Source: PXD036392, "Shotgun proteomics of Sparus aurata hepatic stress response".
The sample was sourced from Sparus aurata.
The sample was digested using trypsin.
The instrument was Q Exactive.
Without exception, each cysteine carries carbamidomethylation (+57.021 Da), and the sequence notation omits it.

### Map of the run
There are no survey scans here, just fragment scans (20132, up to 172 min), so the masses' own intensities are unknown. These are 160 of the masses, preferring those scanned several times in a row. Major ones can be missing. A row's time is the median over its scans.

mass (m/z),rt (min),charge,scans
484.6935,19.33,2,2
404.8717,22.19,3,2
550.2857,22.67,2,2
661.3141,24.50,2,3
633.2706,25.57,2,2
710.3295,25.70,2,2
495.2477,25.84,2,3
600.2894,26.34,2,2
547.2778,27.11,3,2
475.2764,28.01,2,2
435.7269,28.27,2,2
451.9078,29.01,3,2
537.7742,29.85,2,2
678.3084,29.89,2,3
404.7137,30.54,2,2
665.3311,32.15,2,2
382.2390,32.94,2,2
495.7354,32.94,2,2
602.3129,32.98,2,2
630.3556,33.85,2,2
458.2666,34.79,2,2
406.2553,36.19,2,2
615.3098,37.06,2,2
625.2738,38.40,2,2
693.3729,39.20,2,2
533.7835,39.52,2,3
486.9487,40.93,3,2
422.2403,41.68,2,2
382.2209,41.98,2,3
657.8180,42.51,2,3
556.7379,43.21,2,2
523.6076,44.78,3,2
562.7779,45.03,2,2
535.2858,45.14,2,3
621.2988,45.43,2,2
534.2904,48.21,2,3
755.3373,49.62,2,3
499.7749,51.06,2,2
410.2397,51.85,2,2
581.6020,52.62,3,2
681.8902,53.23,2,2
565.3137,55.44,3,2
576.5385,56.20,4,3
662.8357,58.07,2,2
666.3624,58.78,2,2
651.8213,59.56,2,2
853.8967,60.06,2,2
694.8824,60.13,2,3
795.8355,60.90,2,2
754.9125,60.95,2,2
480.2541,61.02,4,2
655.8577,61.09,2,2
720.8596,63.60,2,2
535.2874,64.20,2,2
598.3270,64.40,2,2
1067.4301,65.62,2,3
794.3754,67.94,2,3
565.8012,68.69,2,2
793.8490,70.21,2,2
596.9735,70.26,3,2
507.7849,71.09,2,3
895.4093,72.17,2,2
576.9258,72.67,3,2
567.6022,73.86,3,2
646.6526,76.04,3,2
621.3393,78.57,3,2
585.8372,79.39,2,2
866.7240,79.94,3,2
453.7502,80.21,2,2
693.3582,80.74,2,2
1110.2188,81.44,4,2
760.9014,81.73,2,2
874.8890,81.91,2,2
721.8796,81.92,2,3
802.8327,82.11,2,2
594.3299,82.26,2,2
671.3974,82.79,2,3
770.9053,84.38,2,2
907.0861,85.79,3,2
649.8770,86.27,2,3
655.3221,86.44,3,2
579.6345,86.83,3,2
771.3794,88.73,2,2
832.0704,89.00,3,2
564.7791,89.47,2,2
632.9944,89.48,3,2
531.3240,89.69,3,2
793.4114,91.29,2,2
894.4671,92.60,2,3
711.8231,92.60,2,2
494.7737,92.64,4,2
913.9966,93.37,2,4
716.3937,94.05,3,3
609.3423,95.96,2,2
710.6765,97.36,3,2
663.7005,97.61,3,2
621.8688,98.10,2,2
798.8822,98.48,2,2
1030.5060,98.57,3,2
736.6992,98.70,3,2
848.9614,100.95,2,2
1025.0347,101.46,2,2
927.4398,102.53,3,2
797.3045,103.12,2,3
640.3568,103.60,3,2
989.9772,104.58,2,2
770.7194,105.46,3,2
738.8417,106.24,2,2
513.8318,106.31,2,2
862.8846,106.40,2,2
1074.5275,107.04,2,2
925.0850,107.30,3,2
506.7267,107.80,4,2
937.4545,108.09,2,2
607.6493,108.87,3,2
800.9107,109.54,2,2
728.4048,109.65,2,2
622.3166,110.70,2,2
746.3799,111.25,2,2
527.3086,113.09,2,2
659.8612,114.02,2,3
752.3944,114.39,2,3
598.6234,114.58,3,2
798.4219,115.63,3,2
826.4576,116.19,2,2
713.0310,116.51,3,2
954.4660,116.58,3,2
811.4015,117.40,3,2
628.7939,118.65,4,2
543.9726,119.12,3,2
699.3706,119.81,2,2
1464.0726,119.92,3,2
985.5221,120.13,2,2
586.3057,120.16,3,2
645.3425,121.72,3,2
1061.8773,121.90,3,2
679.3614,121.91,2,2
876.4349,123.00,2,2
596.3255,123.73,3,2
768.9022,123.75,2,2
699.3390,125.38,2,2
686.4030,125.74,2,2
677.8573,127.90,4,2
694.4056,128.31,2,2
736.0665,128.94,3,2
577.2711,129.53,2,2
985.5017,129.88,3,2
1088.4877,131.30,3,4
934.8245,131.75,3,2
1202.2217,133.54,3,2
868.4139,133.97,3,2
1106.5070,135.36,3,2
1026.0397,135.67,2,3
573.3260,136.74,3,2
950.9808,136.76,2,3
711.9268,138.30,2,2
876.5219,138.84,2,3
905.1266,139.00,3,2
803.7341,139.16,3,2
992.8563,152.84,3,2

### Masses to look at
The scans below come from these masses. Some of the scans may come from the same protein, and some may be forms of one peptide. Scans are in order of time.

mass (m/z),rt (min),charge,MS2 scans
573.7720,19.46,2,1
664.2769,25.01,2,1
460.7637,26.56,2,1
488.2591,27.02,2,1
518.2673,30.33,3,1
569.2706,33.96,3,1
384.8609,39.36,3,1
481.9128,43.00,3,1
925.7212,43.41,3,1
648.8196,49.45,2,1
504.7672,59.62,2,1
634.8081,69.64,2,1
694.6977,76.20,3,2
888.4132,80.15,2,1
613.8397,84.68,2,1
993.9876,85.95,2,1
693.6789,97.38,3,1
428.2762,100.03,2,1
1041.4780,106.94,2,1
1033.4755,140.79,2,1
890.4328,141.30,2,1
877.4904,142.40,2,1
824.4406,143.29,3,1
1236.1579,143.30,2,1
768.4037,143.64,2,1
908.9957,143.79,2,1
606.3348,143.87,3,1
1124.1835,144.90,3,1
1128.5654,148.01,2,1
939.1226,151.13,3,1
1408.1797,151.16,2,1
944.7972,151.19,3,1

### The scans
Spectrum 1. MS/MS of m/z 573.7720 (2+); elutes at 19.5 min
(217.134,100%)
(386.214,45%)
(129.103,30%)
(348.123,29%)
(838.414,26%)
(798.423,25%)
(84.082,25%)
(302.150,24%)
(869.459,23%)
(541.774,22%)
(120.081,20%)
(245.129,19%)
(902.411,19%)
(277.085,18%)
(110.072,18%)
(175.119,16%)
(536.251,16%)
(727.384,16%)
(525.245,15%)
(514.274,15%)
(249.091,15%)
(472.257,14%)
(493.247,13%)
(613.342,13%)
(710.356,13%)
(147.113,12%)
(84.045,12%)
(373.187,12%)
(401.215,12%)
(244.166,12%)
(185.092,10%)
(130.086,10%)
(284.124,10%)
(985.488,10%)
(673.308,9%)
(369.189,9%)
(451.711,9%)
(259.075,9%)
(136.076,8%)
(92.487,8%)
Best hit: PFGATHNQM(+15.99)K (high)
Protein: creatine kinase (CKB, A0A671XBG1)
Labelled peaks: 84.045 imm. Q-NH3, 84.082 imm. K-NH3, 110.072 imm. H, 120.081 imm. F, 129.103 y1-H2O, 130.086 y1-NH3, 147.113 y1, 217.134 a2, 245.129 b2, 302.150 b3, 373.187 b4, 451.711 y8^2, 493.247 y9-CH4SO^2, 525.245 y9^2, 536.251 y4, 541.774 precursor-CH4SO^2, 673.308 y5, 710.356 y6-CH4SO, 838.414 y8-CH4SO, 902.411 y8, 985.488 y9-CH4SO

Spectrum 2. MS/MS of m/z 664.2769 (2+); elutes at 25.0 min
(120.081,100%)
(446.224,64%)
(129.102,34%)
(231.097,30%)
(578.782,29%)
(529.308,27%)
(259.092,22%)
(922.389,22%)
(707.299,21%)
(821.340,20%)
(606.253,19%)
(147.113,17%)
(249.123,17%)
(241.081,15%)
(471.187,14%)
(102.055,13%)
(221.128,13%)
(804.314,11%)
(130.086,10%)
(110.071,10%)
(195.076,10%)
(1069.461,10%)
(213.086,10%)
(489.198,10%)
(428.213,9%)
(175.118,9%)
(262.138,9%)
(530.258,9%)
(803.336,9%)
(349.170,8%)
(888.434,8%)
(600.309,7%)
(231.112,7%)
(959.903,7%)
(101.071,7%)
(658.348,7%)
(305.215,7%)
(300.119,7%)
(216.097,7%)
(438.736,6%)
Best hit: EEFTNTCPSDK (high)
Protein: Chloride intracellular channel protein (CLIC4, A0A671WJR3)
Labelled peaks: 102.055 a1, 120.081 imm. F, 129.102 y1-H2O, 130.086 y1-NH3, 147.113 y1, 216.097 internal TN, 221.128 internal FT-CO, 231.097 a2, 231.112 internal FT-H2O, 241.081 b2-H2O, 249.123 internal FT, 259.092 b2, 262.138 y2, 300.119 internal PSD, 349.170 y3, 428.213 y4-H2O, 446.224 y4, 489.198 b4-H2O, 606.253 y5, 707.299 y6, 803.336 y7-H2O, 804.314 y7-NH3, 821.340 y7, 922.389 y8, 1069.461 y9

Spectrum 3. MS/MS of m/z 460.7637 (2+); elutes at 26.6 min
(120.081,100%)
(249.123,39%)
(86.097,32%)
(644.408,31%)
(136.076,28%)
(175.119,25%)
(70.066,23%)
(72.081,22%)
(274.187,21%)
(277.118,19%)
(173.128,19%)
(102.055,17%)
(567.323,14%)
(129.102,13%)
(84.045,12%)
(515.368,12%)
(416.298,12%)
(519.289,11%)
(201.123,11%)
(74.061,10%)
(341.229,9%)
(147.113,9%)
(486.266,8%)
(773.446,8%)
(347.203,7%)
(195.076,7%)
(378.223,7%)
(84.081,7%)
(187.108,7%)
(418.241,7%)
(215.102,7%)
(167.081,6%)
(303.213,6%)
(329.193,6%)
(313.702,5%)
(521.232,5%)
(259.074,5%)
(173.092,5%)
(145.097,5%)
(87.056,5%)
Best hit: FEEVLKR (high)
Protein: creatine kinase (CKB, A0A671XBG1)
Labelled peaks: 72.081 imm. V, 84.045 imm. E-H2O, 84.081 imm. K-NH3, 86.097 imm. L/I, 102.055 imm. E, 120.081 imm. F, 175.119 y1, 249.123 a2, 277.118 b2, 303.213 y2, 313.702 y5-H2O^2, 378.223 y6-H2O^2, 416.298 y3, 515.368 y4, 644.408 y5, 773.446 y6
Probably co-isolated: RLAPEYETAATR, charge 3, m/z 459.91; its peaks: 341.229 b3, 347.203 y3, 418.241 y4, 519.289 y5, 567.323 b5

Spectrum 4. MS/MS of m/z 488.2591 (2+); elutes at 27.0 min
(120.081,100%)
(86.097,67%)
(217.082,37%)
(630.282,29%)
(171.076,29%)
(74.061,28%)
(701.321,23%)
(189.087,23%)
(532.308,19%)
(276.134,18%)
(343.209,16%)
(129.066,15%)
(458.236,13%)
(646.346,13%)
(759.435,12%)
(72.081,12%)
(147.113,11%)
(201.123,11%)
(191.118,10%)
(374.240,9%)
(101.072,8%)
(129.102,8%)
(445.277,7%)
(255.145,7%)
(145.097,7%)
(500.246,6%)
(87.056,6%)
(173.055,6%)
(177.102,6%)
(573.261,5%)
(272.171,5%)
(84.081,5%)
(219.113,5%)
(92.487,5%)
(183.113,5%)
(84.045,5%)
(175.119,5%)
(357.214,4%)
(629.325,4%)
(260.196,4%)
Best hit: TDLNSANLK (high)
Protein: creatine kinase (CKB, A0A671XBG1)
Labelled peaks: 74.061 a1, 84.081 imm. K-NH3, 86.097 imm. L/I, 87.056 imm. N, 129.102 y1-H2O, 147.113 y1, 189.087 a2, 217.082 b2, 260.196 y2, 357.214 y3-NH3, 374.240 y3, 445.277 y4, 532.308 y5, 629.325 y6-NH3, 646.346 y6, 759.435 y7

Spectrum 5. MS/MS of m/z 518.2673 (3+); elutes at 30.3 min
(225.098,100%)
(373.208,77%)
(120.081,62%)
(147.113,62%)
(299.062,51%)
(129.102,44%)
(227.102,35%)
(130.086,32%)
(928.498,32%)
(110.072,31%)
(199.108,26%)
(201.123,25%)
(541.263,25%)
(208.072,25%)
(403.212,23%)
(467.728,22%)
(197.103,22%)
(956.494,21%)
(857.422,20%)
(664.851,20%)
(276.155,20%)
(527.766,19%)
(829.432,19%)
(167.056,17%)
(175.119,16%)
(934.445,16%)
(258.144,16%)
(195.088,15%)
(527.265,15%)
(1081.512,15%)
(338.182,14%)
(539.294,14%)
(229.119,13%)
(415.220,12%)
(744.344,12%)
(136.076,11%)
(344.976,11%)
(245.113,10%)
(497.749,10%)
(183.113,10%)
Best hit: SHLGRPDGNFVPEK (high)
Protein: Phosphoglycerate kinase (PGK2, A0A671UGW5)
Labelled peaks: 110.072 imm. H, 120.081 imm. F, 129.102 y1-H2O, 130.086 y1-NH3, 147.113 y1, 197.103 a2, 199.108 internal PE-CO, 225.098 b2, 227.102 internal PE, 258.144 y2-H2O, 276.155 y2, 338.182 b3, 373.208 y3, 467.728 b9^2, 541.263 b10^2, 664.851 y12^2, 934.445 b9, 1081.512 b10

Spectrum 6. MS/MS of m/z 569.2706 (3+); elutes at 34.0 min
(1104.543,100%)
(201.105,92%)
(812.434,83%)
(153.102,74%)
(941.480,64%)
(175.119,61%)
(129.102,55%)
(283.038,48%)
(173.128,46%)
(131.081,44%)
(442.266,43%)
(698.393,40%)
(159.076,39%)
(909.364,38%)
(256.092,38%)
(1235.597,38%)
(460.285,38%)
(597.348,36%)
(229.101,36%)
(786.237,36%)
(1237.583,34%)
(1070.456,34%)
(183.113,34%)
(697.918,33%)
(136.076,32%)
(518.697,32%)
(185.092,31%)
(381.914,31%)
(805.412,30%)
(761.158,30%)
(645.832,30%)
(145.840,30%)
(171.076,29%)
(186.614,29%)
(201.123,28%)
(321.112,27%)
Best hit: TGQSPMYENTHLATR (high)
Protein: Acetylserotonin O-methyltransferase-like (ASMTL, A0A671Y722)
Labelled peaks: 131.081 a2, 136.076 imm. Y, 159.076 b2, 175.119 y1, 460.285 y4, 597.348 y5, 698.393 y6, 812.434 y7, 941.480 y8, 1104.543 y9, 1235.597 y10

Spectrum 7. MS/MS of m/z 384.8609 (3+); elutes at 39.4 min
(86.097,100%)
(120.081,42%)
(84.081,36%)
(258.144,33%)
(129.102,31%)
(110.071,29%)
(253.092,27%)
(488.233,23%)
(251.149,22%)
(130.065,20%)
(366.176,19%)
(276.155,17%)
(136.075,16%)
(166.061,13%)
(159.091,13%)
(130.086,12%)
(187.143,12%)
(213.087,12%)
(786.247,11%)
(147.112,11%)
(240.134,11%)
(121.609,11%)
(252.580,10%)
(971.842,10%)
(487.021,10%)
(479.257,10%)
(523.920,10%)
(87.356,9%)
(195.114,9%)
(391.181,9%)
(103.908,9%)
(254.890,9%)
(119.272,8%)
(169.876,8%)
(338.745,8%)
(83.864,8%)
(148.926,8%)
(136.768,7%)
Best hit: ILHDWPDEK (high)
Protein: Acetylserotonin O-methyltransferase-like (ASMTL, A0A671Y722)
Labelled peaks: 84.081 imm. K-NH3, 86.097 imm. L/I, 110.071 imm. H, 129.102 y1-H2O, 130.086 y1-NH3, 147.112 y1, 159.091 imm. W, 213.087 internal PD, 240.134 b4^2, 251.149 internal LH, 253.092 internal HD, 258.144 y2-H2O, 276.155 y2, 366.176 internal LHD, 391.181 y3, 479.257 b4, 488.233 y4

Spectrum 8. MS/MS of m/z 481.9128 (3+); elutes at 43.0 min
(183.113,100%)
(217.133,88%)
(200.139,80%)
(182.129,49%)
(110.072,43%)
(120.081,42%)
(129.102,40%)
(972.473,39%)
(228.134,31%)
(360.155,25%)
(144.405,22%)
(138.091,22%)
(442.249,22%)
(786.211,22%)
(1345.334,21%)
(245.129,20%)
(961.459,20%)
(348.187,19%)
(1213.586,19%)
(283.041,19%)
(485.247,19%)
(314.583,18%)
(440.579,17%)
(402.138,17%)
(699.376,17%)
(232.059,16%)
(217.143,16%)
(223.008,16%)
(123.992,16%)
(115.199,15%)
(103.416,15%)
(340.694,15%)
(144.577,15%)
Best hit: QVPFDASTLHSNK (fairly high)
Protein: Scinderin like b (scinlb, A0A671XSL8)
Labelled peaks: 110.072 imm. H, 120.081 imm. F, 129.102 y1-H2O, 200.139 a2, 228.134 b2, 348.187 y3, 360.155 internal PFD, 485.247 y4, 699.376 y6, 972.473 y9

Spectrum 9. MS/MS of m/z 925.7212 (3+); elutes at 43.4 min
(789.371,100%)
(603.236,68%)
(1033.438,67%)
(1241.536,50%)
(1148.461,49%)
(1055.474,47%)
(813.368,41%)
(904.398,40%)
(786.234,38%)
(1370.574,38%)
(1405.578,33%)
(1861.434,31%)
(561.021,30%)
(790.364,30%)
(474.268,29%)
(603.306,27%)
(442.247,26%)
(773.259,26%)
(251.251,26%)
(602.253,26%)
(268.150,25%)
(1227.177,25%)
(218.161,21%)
Best hit: DSDREPLNQGEEEQDEDGEEEAVR (fairly high)
Protein: Lysosomal dipeptide transporter MFSD1 (mfsd1l, A0A671WWR1)
Labelled peaks: 474.268 y4, 603.236 b5, 603.306 y5, 789.371 y7, 813.368 b7, 904.398 y8, 1033.438 y9, 1055.474 b9, 1148.461 y10, 1241.536 b11, 1370.574 b12, 1405.578 y12

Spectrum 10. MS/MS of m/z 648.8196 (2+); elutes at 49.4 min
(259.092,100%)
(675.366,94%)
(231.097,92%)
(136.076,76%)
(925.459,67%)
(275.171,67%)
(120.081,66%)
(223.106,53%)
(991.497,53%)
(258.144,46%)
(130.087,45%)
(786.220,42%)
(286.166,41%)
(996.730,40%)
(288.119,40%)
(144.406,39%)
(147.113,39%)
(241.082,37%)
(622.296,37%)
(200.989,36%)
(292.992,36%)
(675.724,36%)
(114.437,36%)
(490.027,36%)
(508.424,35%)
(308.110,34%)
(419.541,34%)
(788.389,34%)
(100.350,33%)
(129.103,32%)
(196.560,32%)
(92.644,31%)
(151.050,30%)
Best hit: EEISYSEAIQK (high)
Protein: Sulfotransferase (SULT1C4, A0A671YMK0)
Labelled peaks: 129.103 y1-H2O, 130.087 y1-NH3, 136.076 imm. Y, 147.113 y1, 231.097 a2, 241.082 b2-H2O, 258.144 y2-NH3, 259.092 b2, 275.171 y2, 288.119 internal SEA, 675.366 y6, 925.459 y8

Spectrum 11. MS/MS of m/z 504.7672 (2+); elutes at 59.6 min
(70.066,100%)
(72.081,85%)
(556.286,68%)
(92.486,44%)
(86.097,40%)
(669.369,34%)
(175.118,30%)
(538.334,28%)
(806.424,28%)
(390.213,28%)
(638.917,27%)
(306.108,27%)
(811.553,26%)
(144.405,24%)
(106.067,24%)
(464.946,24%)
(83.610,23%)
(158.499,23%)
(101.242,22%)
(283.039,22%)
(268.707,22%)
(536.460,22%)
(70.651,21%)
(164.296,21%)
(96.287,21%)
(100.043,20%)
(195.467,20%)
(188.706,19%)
Best hit: no confident match

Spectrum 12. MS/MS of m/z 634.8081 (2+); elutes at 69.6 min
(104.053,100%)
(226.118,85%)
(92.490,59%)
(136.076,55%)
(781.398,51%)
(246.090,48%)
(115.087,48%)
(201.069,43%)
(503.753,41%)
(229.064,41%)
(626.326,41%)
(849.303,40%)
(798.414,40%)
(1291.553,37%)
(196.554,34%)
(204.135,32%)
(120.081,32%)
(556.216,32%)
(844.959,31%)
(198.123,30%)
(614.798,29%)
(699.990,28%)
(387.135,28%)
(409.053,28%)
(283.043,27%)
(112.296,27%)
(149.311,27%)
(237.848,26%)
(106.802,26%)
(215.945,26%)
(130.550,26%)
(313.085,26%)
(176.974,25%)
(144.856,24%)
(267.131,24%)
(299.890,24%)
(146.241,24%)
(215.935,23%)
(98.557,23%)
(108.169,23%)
Best hit: MNPQTAFFQGK (fairly high)
Protein: Podocan (PODN, A0A671UXV7)
Labelled peaks: 104.053 imm. M, 120.081 imm. F, 204.135 y2, 229.064 b2-NH3, 246.090 b2, 503.753 y9-NH3^2, 626.326 y5, 781.398 y7-NH3, 798.414 y7

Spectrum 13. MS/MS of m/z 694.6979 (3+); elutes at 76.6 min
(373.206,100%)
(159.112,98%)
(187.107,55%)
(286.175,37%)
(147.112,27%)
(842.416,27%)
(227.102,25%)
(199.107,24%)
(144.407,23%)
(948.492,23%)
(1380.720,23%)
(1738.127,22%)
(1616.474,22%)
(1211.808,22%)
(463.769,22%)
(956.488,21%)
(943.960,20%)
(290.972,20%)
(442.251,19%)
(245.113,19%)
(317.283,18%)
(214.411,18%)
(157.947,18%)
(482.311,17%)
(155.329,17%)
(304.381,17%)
Best hit: SVVLMSHLGRPDGNFVPEK (fairly high)
Protein: Phosphoglycerate kinase (PGK2, A0A671UGW5)
Labelled peaks: 147.112 y1, 159.112 a2, 187.107 b2, 199.107 internal PE-CO, 227.102 internal PE, 286.175 b3, 373.206 y3, 842.416 y15^2, 948.492 y17^2

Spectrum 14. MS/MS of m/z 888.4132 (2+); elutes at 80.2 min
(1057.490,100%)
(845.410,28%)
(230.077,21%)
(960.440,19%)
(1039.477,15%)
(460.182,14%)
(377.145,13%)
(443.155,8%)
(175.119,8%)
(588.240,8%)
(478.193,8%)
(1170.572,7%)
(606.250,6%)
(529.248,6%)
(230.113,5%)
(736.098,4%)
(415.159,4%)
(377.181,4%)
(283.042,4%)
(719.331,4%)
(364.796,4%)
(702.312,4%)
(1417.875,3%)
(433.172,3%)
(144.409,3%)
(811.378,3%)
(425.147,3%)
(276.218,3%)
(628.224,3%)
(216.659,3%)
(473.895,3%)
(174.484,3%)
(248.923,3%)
Best hit: DNFTQIPN(+0.98)GVNGVEDR (high)
Protein: Dihydropyrimidinase (DPYS, A0A671VFD2)
Labelled peaks: 175.119 y1, 230.077 b2, 230.113 internal TQ, 377.145 b3, 377.181 internal FTQ, 460.182 b4-H2O, 478.193 b4, 529.248 y10^2, 588.240 b5-H2O, 606.250 b5, 702.312 b6-NH3, 719.331 b6, 845.410 y8, 960.440 y9, 1039.477 y10-H2O, 1057.490 y10, 1170.572 y11

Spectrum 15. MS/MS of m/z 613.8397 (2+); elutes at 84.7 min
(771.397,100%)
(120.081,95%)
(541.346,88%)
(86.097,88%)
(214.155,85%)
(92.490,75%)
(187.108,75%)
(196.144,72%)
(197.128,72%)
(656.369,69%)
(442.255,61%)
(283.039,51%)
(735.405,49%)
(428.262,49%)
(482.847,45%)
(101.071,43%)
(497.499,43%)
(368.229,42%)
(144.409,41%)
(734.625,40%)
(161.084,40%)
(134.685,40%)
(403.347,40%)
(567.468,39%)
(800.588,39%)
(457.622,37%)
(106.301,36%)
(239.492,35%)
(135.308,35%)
Best hit: LNLSDIDRIAP (very low) / RTPSDGAIRPR at M+1 (very low)
Another sequence also explains some of the peaks.
Protein: Solute carrier family 25 member 12 (SLC25A12, A0A671Z363), if the peptide is right
Labelled peaks, assuming the first: 86.097 imm. L/I, 187.108 y2, 656.369 b6, 771.397 b7

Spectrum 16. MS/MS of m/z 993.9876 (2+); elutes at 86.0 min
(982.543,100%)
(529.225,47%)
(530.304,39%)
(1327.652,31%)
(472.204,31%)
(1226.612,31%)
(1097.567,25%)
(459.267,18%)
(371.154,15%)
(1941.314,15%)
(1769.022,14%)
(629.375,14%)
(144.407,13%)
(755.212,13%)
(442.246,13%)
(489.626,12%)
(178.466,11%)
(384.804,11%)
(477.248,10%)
Best hit: LQDDGKDLQQCRVQQR (low)
Protein: Exocyst complex component (EXOC6B, A0A671VB77), if the peptide is right
Labelled peaks: 472.204 b4, 529.225 b5, 530.304 y4

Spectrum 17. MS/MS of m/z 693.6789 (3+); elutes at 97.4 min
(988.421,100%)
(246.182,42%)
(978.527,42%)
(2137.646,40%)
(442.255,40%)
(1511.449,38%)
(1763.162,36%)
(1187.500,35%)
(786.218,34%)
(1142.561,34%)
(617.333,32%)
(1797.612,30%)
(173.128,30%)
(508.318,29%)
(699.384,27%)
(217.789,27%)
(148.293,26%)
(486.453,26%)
Best hit: TDELREEDIGTGAGLFEVK (low)
Protein: T-complex protein 1 subunit gamma (CCT3, A0A671URF2), if the peptide is right
Labelled peaks: 246.182 y2, 978.527 y10, 988.421 b8

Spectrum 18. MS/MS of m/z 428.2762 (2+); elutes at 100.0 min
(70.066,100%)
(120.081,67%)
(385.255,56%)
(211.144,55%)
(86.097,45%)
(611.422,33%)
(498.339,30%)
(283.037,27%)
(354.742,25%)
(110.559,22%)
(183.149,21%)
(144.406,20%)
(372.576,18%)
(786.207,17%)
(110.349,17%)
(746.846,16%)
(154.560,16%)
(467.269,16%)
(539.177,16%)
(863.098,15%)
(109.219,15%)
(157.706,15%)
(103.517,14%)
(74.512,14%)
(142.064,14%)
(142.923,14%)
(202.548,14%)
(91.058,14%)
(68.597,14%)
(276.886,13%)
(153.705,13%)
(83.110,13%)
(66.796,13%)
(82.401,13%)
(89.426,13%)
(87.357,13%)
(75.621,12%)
Best hit: FPLIPIR (fairly high)
Protein: Sulfotransferase (SULT1C4, A0A671YMK0)
Labelled peaks: 70.066 imm. P, 86.097 imm. L/I, 120.081 imm. F, 183.149 internal PL-CO, 211.144 internal PL, 354.742 y6^2, 385.255 y3, 498.339 y4, 611.422 y5

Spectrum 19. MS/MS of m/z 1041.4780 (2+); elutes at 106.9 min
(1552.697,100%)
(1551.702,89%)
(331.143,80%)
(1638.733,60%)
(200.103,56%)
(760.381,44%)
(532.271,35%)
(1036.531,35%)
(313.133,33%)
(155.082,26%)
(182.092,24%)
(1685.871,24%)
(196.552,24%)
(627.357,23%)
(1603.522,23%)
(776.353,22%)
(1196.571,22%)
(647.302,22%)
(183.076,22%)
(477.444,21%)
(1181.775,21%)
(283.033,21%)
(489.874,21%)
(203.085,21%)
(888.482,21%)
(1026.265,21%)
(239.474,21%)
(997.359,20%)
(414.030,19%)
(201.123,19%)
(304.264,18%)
Best hit: QAMLSPEECYILDNGVDK (high)
Protein: Scinderin like b (scinlb, A0A671XSL8)
Labelled peaks: 182.092 b2-H2O, 183.076 b2-NH3, 200.103 b2, 201.123 internal LS, 203.085 internal AM, 313.133 b3-H2O, 331.143 b3, 532.271 y5, 647.302 y6, 760.381 y7, 776.353 y13^2, 1036.531 y9, 1196.571 y10, 1551.702 y13, 1552.697 y13 iso1, 1638.733 y14

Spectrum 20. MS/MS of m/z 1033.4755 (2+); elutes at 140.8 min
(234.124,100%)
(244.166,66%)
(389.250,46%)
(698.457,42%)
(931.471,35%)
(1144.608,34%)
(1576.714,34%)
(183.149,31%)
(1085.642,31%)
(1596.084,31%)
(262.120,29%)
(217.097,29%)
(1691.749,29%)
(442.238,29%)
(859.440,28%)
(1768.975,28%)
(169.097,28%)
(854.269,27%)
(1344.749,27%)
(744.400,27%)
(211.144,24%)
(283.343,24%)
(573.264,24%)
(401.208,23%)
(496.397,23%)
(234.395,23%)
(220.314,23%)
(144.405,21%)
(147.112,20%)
Best hit: NFLDGDEMTLADCNLLPK (fairly high)
Protein: Chloride intracellular channel protein (CLIC4, A0A671WJR3)
Labelled peaks: 147.112 y1, 234.124 a2, 244.166 y2, 262.120 b2, 744.400 y6, 859.440 y7, 1144.608 y10, 1576.714 y14, 1691.749 y15

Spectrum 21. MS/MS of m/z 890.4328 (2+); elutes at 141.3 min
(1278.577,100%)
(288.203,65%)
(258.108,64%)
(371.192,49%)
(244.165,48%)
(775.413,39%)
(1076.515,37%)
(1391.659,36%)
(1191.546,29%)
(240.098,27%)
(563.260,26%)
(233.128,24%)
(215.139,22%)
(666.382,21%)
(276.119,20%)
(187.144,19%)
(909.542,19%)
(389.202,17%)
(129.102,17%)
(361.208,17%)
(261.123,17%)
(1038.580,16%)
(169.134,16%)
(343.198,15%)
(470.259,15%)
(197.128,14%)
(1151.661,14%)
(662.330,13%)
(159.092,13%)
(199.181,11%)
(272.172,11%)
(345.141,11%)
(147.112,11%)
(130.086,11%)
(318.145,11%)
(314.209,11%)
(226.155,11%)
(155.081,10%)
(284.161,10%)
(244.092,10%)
Best hit: SSTIISDWDLVCDLR (high)
Protein: Solute carrier family 22 member 6 (slc22a6l, A0A671V0F0)
Labelled peaks: 159.092 imm. W, 187.144 internal TI-CO, 197.128 internal TI-H2O, 215.139 internal TI, 258.108 b3-H2O, 276.119 b3, 288.203 y2, 314.209 internal IIS, 361.208 a4, 371.192 b4-H2O, 389.202 b4, 563.260 y4, 662.330 y5, 775.413 y6, 1076.515 y8, 1191.546 y9, 1278.577 y10, 1391.659 y11

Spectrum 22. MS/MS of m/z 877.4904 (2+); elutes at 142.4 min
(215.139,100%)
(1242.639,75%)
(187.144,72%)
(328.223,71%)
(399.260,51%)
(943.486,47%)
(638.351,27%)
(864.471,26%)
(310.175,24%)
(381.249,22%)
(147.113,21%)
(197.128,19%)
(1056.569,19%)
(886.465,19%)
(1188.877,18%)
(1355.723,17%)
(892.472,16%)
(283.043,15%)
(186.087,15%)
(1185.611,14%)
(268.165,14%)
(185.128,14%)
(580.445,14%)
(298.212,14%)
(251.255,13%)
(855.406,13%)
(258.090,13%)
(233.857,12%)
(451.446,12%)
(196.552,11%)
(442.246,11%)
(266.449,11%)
Best hit: TILAIGELGTFTNIYK (high)
Protein: Deoxyribose-phosphate aldolase (DERA, A0A671TPJ9)
Labelled peaks: 147.113 y1, 185.128 internal LA, 187.144 a2, 197.128 b2-H2O, 215.139 b2, 298.212 internal ILA, 310.175 y2, 328.223 b3, 381.249 b4-H2O, 399.260 b4, 638.351 y5, 886.465 y7, 943.486 y8, 1056.569 y9, 1185.611 y10, 1242.639 y11, 1355.723 y12

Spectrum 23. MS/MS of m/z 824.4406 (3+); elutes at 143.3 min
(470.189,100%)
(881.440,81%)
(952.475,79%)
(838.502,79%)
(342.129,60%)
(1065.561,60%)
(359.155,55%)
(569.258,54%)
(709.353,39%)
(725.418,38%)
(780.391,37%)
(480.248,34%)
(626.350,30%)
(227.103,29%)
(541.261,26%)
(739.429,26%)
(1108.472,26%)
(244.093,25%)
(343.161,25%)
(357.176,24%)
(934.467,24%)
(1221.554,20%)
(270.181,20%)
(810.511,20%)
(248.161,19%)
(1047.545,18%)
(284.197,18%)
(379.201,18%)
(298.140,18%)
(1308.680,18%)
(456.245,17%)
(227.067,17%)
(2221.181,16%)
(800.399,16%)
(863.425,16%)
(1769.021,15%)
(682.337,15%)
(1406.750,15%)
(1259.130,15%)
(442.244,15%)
Best hit: IGLVDQLVPEDQVLATATQTMTK (high)
Protein: Enoyl-CoA delta isomerase 1, mitochondrial (ECI1, A0A671XLA6)
Labelled peaks: 227.103 internal PE, 244.093 internal DQ, 248.161 y2, 270.181 internal GLV, 284.197 b3, 342.129 internal PED, 343.161 internal VDQ, 357.176 internal DQL, 379.201 y3, 456.245 internal LVDQ, 470.189 internal PEDQ, 480.248 y4, 569.258 internal PEDQV, 626.350 b6, 682.337 internal PEDQVL, 709.353 y6, 739.429 b7, 780.391 y7, 810.511 a8, 838.502 b8, 863.425 y8-H2O, 881.440 y8, 934.467 y9-H2O, 952.475 y9, 1047.545 y10-H2O, 1065.561 y10, 1406.750 b13

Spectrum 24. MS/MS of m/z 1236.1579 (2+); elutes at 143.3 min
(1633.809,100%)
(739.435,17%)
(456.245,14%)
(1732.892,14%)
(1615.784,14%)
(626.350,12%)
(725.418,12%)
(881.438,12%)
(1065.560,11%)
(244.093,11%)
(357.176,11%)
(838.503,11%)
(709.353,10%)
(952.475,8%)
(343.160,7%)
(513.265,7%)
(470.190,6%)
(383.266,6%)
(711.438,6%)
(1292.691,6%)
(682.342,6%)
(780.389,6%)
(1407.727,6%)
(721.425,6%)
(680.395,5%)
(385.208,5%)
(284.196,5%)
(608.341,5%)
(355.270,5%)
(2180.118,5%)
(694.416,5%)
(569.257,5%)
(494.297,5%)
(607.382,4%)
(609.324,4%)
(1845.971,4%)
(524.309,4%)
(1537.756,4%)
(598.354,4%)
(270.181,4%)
Same neutral mass as scan 23, in a different charge state and at about the same time. Recurring here: that scan's b6, b7, b8, y6, y7, y8, y9 and y10.
Best hit: IGLVDQLVPEDQVLATATQTMTK (high)
Protein: Enoyl-CoA delta isomerase 1, mitochondrial (ECI1, A0A671XLA6)
Labelled peaks: 244.093 internal DQ, 270.181 internal GLV, 284.196 b3, 343.160 internal VDQ, 355.270 a4, 357.176 internal DQL, 383.266 b4, 385.208 internal GLVD, 456.245 internal LVDQ, 470.190 internal PEDQ, 569.257 internal PEDQV, 598.354 a6, 608.341 b6-H2O, 609.324 b6-NH3, 626.350 b6, 682.342 internal PEDQVL, 709.353 y6, 711.438 a7, 721.425 b7-H2O, 739.435 b7, 780.389 y7, 838.503 b8, 881.438 y8, 952.475 y9, 1065.560 y10, 1292.691 y12, 1615.784 y15-H2O, 1633.809 y15, 1732.892 y16, 1845.971 y17

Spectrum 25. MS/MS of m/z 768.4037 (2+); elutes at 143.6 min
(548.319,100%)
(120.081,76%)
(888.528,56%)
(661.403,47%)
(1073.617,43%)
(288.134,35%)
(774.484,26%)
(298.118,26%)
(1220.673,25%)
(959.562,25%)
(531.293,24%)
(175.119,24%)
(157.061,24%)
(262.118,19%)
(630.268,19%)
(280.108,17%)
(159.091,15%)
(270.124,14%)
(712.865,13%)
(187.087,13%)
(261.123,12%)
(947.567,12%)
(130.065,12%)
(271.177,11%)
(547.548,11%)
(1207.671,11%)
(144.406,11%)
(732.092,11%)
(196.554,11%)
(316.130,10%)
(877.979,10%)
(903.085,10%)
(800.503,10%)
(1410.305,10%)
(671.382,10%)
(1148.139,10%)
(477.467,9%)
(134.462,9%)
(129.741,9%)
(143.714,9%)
Best hit: EWFNANLLPYLR (high)
Protein: Palmitoyl-protein thioesterase 1 (PPT1, A0A671U5R9)
Labelled peaks: 120.081 imm. F, 159.091 imm. W, 175.119 y1, 261.123 internal PY, 262.118 internal FN, 271.177 y2-NH3, 288.134 a2, 298.118 b2-H2O, 316.130 b2, 531.293 y4-NH3, 548.319 y4, 630.268 b5-H2O, 661.403 y5, 774.484 y6, 888.528 y7, 959.562 y8, 1073.617 y9, 1220.673 y10

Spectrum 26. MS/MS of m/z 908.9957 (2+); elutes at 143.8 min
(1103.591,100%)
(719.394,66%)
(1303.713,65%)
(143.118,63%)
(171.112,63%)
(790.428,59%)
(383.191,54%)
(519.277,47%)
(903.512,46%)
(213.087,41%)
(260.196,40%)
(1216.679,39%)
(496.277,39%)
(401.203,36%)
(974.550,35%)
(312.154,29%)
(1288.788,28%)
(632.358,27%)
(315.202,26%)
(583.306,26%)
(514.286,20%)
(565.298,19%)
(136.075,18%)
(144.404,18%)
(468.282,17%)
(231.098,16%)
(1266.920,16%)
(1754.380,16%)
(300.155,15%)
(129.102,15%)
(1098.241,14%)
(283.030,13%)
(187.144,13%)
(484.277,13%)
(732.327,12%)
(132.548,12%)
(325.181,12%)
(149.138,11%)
Best hit: AVETLSIEALASLSGDLK (high)
Protein: creatine kinase (CKB, A0A671XBG1)
Labelled peaks: 129.102 y1-H2O, 143.118 a2, 171.112 b2, 213.087 internal ET-H2O, 231.098 internal ET, 260.196 y2, 300.155 b3, 383.191 b4-H2O, 401.203 b4, 496.277 b5-H2O, 514.286 b5, 519.277 y5, 583.306 b6-H2O, 632.358 y6, 719.394 y7, 790.428 y8, 903.512 y9, 974.550 y10, 1103.591 y11, 1216.679 y12, 1303.713 y13

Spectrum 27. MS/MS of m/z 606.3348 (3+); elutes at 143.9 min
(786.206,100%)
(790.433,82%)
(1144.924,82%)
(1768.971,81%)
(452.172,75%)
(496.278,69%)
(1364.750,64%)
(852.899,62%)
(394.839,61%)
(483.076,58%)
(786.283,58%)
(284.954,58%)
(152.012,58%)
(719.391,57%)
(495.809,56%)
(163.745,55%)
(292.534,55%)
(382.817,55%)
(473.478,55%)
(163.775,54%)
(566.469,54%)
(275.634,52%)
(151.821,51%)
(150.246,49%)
Best hit: AVETLSIEALASLSGDLK (low)
Protein: creatine kinase (CKB, A0A671XBG1), if the peptide is right
Labelled peaks: 496.278 b5-H2O, 719.391 y7, 790.433 y8

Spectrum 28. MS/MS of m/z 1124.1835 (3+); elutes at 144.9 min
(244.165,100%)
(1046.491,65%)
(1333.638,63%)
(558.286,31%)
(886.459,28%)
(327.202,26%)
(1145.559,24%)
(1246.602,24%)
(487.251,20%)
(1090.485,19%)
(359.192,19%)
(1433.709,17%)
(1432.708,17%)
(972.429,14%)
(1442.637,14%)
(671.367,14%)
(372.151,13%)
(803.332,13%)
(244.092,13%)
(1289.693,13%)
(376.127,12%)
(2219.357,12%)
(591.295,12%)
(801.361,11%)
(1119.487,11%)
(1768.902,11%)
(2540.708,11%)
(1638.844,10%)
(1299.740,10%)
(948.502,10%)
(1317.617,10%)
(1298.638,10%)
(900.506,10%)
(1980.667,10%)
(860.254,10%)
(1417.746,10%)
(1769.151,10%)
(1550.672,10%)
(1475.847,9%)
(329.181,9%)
Best hit: NVIEDTENGFFSDVNEQVSTVCSQLAQDPK (high)
Protein: Palmitoyl-protein thioesterase 1 (PPT1, A0A671U5R9)
Labelled peaks: 244.092 internal EN, 244.165 y2, 327.202 b3, 329.181 internal SQL, 359.192 y3, 372.151 internal NEQ, 376.127 internal CSQ, 487.251 y4, 558.286 y5, 671.367 y6, 801.361 b7, 886.459 y8, 972.429 b9, 1046.491 y9, 1119.487 b10, 1145.559 y10, 1246.602 y11, 1333.638 y12, 1432.708 y13, 1433.709 y13 iso1, 1550.672 b14-NH3

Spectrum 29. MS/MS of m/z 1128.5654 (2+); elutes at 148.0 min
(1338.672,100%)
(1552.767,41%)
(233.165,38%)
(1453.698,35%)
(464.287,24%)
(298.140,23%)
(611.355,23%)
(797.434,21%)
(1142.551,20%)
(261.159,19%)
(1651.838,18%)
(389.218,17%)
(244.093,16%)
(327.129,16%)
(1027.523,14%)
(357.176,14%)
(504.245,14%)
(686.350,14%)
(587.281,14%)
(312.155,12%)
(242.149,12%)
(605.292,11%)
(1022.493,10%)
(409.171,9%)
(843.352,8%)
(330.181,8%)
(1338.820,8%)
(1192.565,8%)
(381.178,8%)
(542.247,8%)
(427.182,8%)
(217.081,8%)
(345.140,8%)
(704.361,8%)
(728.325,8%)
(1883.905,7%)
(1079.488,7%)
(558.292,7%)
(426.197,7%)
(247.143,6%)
Best hit: FLQDTVVDPVDTEWFGFLK (high)
Protein: Palmitoyl-protein thioesterase 1 (PPT1, A0A671U5R9)
Labelled peaks: 217.081 internal DT, 233.165 a2, 242.149 internal LQ, 244.093 internal QD, 261.159 b2, 312.155 internal VDP, 327.129 internal QDT-H2O, 345.140 internal QDT, 357.176 internal LQD, 389.218 b3, 427.182 internal DPVD, 464.287 y4, 504.245 b4, 542.247 internal PVDTE, 587.281 b5-H2O, 605.292 b5, 611.355 y5, 686.350 b6-H2O, 704.361 b6, 728.325 internal PVDTEW, 797.434 y6, 1027.523 y8, 1142.551 y9, 1338.672 y11, 1453.698 y12, 1552.767 y13, 1651.838 y14

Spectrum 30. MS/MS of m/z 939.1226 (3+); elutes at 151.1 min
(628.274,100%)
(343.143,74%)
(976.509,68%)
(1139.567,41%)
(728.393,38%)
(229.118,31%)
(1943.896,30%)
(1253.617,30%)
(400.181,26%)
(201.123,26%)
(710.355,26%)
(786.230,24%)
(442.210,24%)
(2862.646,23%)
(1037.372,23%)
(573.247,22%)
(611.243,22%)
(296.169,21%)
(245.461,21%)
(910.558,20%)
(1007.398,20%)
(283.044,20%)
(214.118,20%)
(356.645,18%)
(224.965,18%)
Best hit: TLRDIETFYNTTVEEMPMNVADLL (low)
Protein: RNA helicase (LOC115589498, A0A671XKQ0), if the peptide is right
Labelled peaks: 343.143 internal PMN, 400.181 internal NVAD, 442.210 internal PMNV, 628.274 internal PMNVAD, 728.393 b6, 976.509 b8, 1139.567 b9, 1253.617 b10, 1943.896 b16

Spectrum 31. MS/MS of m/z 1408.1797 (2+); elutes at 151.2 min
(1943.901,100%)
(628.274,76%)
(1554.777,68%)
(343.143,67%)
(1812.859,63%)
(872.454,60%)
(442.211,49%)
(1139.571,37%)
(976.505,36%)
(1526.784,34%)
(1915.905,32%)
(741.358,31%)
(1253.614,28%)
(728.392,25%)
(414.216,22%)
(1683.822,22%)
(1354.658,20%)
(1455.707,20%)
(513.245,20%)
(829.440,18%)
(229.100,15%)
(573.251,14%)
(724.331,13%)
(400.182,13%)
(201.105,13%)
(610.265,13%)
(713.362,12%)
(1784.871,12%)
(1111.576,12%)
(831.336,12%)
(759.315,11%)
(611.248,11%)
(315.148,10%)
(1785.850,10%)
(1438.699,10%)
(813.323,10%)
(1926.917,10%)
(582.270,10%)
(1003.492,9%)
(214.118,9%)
Best hit: TLRDIETFYNTTVEEMPMNVADLL (fairly high)
Protein: RNA helicase (LOC115589498, A0A671XKQ0)
Labelled peaks: 201.105 internal MP-CO, 214.118 internal NV, 229.100 internal MP, 343.143 internal PMN, 400.182 internal NVAD, 442.211 internal PMNV, 513.245 internal PMNVA, 628.274 internal PMNVAD, 728.392 b6, 829.440 b7, 872.454 y8, 976.505 b8, 1003.492 y9, 1111.576 a9, 1139.571 b9, 1253.614 b10, 1354.658 b11, 1455.707 b12, 1526.784 a13, 1554.777 b13, 1683.822 b14, 1784.871 a15, 1812.859 b15, 1915.905 a16, 1943.901 b16

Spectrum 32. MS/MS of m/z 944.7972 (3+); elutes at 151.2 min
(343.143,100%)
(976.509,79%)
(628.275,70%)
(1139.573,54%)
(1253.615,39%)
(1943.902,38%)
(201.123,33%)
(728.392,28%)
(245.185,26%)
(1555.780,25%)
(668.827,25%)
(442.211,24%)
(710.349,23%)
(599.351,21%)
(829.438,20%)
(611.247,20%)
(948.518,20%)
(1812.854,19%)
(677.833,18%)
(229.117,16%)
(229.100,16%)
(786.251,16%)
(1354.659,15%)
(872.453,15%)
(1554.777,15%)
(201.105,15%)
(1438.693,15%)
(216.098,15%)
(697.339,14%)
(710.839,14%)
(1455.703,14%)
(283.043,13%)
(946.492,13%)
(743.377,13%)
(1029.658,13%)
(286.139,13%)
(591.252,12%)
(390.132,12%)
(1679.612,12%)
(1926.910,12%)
Best hit: TLRDIETFYNTTVEEM(+15.99)PMNVADLL at M+1 (medium) / TLRDIETFYNTTVEEMPM(+15.99)NVADLL at M+1 (very low)
Same sequence; the site is what is uncertain.
Protein: RNA helicase (LOC115589498, A0A671XKQ0)
Labelled peaks, assuming the first: 201.105 internal PM-CO, 201.123 internal TV, 216.098 internal NT, 229.100 internal PM, 229.117 internal DI, 245.185 y2, 286.139 internal VAD, 343.143 internal PMN, 442.211 internal PMNV, 599.351 b5, 628.275 internal PMNVAD, 668.827 b11-H2O^2, 677.833 b11^2, 728.392 b6, 829.438 b7, 872.453 y8, 948.518 a8, 976.509 b8, 1139.573 b9, 1253.615 b10, 1354.659 b11, 1438.693 b12-NH3, 1455.703 b12, 1554.777 b13, 1555.780 b13 iso1, 1812.854 b15

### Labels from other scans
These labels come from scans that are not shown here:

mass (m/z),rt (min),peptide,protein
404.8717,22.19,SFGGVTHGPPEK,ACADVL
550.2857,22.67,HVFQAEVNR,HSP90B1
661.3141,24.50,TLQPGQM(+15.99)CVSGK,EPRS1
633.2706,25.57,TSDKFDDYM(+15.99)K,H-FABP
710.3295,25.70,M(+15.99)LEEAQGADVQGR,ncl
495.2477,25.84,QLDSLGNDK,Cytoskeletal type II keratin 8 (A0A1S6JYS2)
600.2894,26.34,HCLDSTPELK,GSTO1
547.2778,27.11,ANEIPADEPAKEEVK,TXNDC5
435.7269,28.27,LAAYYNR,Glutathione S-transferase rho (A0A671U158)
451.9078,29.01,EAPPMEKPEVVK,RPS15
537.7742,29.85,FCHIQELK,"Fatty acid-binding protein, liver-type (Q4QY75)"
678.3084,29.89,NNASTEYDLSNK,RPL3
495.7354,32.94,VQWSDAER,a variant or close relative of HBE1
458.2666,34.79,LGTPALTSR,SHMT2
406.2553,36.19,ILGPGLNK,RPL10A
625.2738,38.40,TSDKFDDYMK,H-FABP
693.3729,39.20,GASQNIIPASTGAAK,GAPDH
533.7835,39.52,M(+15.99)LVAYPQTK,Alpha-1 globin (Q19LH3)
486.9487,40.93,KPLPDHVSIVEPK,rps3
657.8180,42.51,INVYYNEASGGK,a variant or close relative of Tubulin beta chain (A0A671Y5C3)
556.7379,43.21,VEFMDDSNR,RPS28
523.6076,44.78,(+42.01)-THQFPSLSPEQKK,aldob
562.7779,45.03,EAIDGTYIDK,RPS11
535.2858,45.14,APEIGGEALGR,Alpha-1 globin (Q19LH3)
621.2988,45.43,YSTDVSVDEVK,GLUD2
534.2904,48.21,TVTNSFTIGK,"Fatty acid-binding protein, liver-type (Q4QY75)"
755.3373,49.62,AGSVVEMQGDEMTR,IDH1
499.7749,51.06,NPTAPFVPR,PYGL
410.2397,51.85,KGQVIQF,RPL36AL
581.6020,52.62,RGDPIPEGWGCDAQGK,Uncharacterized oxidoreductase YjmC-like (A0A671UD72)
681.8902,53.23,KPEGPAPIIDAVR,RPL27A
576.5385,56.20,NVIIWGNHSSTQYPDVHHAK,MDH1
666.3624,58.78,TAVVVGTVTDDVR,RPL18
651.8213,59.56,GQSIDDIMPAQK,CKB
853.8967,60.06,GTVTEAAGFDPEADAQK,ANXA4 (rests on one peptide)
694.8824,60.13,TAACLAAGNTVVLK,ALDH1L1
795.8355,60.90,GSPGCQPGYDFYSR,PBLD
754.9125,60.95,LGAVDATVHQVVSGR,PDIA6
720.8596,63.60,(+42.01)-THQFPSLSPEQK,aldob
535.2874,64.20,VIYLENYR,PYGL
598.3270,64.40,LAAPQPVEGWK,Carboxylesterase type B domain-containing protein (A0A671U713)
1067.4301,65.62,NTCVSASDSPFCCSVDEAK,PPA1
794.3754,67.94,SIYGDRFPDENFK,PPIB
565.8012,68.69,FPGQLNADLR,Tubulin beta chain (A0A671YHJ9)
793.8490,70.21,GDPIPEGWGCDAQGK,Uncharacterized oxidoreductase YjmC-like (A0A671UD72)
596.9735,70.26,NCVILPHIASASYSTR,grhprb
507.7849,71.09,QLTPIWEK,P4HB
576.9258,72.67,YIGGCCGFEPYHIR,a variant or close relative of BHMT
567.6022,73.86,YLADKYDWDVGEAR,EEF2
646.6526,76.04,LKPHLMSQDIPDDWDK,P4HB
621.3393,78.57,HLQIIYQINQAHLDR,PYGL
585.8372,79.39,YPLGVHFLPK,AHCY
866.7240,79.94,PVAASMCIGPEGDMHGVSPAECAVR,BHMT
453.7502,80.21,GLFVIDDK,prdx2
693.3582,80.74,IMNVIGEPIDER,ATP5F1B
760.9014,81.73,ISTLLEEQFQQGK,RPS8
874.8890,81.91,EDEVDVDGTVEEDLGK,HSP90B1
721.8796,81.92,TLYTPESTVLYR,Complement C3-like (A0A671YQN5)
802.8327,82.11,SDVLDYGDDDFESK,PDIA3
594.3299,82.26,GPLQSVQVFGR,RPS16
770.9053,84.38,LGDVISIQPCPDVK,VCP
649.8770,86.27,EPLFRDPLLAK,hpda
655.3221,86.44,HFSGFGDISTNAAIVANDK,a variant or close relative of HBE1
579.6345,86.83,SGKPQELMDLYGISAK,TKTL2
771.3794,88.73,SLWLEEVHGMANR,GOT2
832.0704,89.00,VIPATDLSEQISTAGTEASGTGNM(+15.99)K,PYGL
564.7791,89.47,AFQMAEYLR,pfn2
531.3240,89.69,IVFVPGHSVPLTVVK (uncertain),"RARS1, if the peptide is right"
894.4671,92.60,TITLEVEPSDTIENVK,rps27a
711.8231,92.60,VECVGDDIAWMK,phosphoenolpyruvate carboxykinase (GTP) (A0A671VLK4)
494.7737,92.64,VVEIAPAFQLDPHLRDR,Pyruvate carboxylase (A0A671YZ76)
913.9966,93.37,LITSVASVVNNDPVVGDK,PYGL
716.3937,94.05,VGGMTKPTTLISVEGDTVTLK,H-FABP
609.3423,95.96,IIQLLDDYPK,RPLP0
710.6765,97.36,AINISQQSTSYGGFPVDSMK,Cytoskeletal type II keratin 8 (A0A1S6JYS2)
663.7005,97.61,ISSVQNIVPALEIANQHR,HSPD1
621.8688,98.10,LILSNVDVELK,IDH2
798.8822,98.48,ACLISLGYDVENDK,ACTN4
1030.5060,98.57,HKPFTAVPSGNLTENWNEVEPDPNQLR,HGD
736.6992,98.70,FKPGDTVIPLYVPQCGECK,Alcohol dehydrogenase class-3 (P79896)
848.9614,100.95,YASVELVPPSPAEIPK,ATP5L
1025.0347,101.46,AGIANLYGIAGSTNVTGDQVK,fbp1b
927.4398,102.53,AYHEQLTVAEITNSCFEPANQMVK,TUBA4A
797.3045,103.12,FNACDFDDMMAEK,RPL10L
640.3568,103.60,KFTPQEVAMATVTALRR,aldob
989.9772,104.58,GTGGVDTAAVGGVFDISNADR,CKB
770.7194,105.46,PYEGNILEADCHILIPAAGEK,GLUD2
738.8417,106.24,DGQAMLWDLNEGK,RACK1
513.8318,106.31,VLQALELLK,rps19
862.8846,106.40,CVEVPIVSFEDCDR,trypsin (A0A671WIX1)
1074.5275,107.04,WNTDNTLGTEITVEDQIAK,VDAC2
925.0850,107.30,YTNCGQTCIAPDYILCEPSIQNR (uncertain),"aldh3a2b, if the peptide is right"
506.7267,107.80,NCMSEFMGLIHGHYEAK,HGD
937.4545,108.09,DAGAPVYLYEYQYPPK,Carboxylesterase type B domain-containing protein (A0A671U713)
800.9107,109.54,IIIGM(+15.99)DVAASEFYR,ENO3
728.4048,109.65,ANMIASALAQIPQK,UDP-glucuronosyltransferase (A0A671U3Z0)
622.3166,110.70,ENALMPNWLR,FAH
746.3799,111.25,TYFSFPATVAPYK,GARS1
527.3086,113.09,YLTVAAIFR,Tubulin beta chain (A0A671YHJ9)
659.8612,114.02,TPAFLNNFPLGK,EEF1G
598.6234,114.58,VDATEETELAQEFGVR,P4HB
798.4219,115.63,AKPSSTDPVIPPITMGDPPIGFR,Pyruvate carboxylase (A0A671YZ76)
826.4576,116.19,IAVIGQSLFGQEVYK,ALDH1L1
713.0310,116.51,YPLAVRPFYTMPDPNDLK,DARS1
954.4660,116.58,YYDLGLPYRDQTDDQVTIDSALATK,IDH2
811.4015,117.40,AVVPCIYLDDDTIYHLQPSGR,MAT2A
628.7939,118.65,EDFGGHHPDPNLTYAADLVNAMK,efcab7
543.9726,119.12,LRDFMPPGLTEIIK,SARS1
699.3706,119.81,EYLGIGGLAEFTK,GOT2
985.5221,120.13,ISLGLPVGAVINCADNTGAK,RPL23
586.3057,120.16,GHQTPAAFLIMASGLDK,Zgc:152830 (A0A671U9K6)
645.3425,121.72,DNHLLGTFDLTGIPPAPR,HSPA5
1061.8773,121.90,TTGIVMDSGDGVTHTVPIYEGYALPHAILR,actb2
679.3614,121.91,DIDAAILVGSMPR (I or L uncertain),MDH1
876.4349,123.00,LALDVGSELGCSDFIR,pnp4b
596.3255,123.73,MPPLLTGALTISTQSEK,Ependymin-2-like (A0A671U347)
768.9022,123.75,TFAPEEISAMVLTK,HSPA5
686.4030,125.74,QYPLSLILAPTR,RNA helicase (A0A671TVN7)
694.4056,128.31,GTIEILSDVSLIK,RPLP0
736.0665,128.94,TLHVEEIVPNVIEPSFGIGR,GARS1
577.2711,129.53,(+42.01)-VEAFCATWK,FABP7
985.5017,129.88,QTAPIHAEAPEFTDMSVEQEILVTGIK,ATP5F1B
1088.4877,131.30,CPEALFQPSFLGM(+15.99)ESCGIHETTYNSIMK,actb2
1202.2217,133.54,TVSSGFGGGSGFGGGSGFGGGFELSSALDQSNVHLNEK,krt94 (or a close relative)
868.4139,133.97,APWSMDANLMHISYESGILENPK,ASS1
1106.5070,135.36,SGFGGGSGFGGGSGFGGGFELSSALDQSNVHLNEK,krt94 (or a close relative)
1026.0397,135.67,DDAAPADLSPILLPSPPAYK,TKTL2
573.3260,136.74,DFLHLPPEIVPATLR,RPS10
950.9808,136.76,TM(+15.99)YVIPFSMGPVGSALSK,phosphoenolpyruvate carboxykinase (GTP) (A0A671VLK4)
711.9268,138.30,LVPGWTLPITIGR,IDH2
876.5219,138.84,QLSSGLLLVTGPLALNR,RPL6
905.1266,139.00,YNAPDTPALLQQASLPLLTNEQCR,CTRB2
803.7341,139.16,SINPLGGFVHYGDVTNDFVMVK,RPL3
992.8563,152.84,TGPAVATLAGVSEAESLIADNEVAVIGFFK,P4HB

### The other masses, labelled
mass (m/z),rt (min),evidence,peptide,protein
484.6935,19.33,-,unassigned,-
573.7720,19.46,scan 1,PFGATHNQM(+15.99)K,CKB
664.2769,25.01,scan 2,EEFTNTCPSDK,CLIC4
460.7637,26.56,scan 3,FEEVLKR,CKB
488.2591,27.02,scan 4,TDLNSANLK,CKB
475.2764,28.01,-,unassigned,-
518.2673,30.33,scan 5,SHLGRPDGNFVPEK,PGK2
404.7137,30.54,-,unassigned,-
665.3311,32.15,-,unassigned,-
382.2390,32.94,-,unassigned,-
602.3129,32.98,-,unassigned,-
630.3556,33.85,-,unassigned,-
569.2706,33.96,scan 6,TGQSPMYENTHLATR,ASMTL
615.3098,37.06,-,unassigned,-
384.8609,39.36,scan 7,ILHDWPDEK,ASMTL
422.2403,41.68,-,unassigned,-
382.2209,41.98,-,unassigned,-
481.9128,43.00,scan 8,QVPFDASTLHSNK,scinlb
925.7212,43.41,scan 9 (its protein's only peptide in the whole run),DSDREPLNQGEEEQDEDGEEEAVR,mfsd1l (rests on one peptide)
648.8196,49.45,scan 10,EEISYSEAIQK,SULT1C4
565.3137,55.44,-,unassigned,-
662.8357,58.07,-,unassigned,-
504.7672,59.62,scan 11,unassigned,-
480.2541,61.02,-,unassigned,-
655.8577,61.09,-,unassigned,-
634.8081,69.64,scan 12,MNPQTAFFQGK,PODN
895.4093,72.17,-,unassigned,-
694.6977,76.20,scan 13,SVVLMSHLGRPDGNFVPEK,PGK2
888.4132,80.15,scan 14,DNFTQIPN(+0.98)GVNGVEDR,DPYS
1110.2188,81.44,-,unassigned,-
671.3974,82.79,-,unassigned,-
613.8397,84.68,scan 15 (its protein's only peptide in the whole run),LNLSDIDRIAP (only a guess),"SLC25A12, if the peptide is right (rests on one peptide)"
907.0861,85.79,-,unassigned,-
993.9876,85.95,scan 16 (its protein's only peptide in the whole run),LQDDGKDLQQCRVQQR (only a guess),"EXOC6B, if the peptide is right (rests on one peptide)"
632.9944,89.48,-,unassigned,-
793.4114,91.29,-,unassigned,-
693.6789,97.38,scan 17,TDELREEDIGTGAGLFEVK (uncertain),"CCT3, if the peptide is right"
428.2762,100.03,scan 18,FPLIPIR,SULT1C4
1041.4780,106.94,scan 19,QAMLSPEECYILDNGVDK,scinlb
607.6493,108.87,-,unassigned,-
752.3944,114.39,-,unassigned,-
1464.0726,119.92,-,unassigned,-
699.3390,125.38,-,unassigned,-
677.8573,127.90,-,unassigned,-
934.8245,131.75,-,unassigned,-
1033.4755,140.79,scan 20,NFLDGDEMTLADCNLLPK,CLIC4
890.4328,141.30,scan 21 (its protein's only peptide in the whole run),SSTIISDWDLVCDLR,slc22a6l (rests on one peptide)
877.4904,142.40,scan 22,TILAIGELGTFTNIYK,DERA
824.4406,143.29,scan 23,IGLVDQLVPEDQVLATATQTMTK,ECI1
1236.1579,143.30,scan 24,IGLVDQLVPEDQVLATATQTMTK,ECI1
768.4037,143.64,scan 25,EWFNANLLPYLR,PPT1
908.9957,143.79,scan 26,AVETLSIEALASLSGDLK,CKB
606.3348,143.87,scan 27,AVETLSIEALASLSGDLK (uncertain),"CKB, if the peptide is right"
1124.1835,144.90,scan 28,NVIEDTENGFFSDVNEQVSTVCSQLAQDPK,PPT1
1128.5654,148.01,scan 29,FLQDTVVDPVDTEWFGFLK,PPT1
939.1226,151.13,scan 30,TLRDIETFYNTTVEEMPMNVADLL (uncertain),"RNA helicase (A0A671XKQ0), if the peptide is right"
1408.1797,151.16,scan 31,TLRDIETFYNTTVEEMPMNVADLL,RNA helicase (A0A671XKQ0)
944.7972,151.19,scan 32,TLRDIETFYNTTVEEM(+15.99)PMNVADLL at M+1 (site uncertain),RNA helicase (A0A671XKQ0)

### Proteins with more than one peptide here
- Scans 1, 3, 4 and 26: 4 peptides of creatine kinase (CKB, A0A671XBG1). These scans cover residues 2-11, 108-116, 153-170 and 308-314 of its 381 residues. Scan 27 may belong here too.
- Scans 2 and 20: 2 peptides of Chloride intracellular channel protein (CLIC4, A0A671WJR3). These scans cover residues 176-193 and 227-237 of its 252 residues.
- Scans 5 and 13: 2 peptides of Phosphoglycerate kinase (PGK2, A0A671UGW5). These scans cover residues 57-75 of its 418 residues.
- Scans 6 and 7: 2 peptides of Acetylserotonin O-methyltransferase-like (ASMTL, A0A671Y722). These scans cover residues 425-439 and 601-609 of its 715 residues.
- Scans 8 and 19: 2 peptides of Scinderin like b (scinlb, A0A671XSL8). These scans cover residues 294-311 and 390-402 of its 747 residues.
- Scans 10 and 18: 2 peptides of Sulfotransferase (SULT1C4, A0A671YMK0). These scans cover residues 5-15 and 23-29 of its 309 residues.
- Scans 25, 28 and 29: 3 peptides of Palmitoyl-protein thioesterase 1 (PPT1, A0A671U5R9). These scans cover residues 103-132, 258-276 and 323-334 of its 334 residues.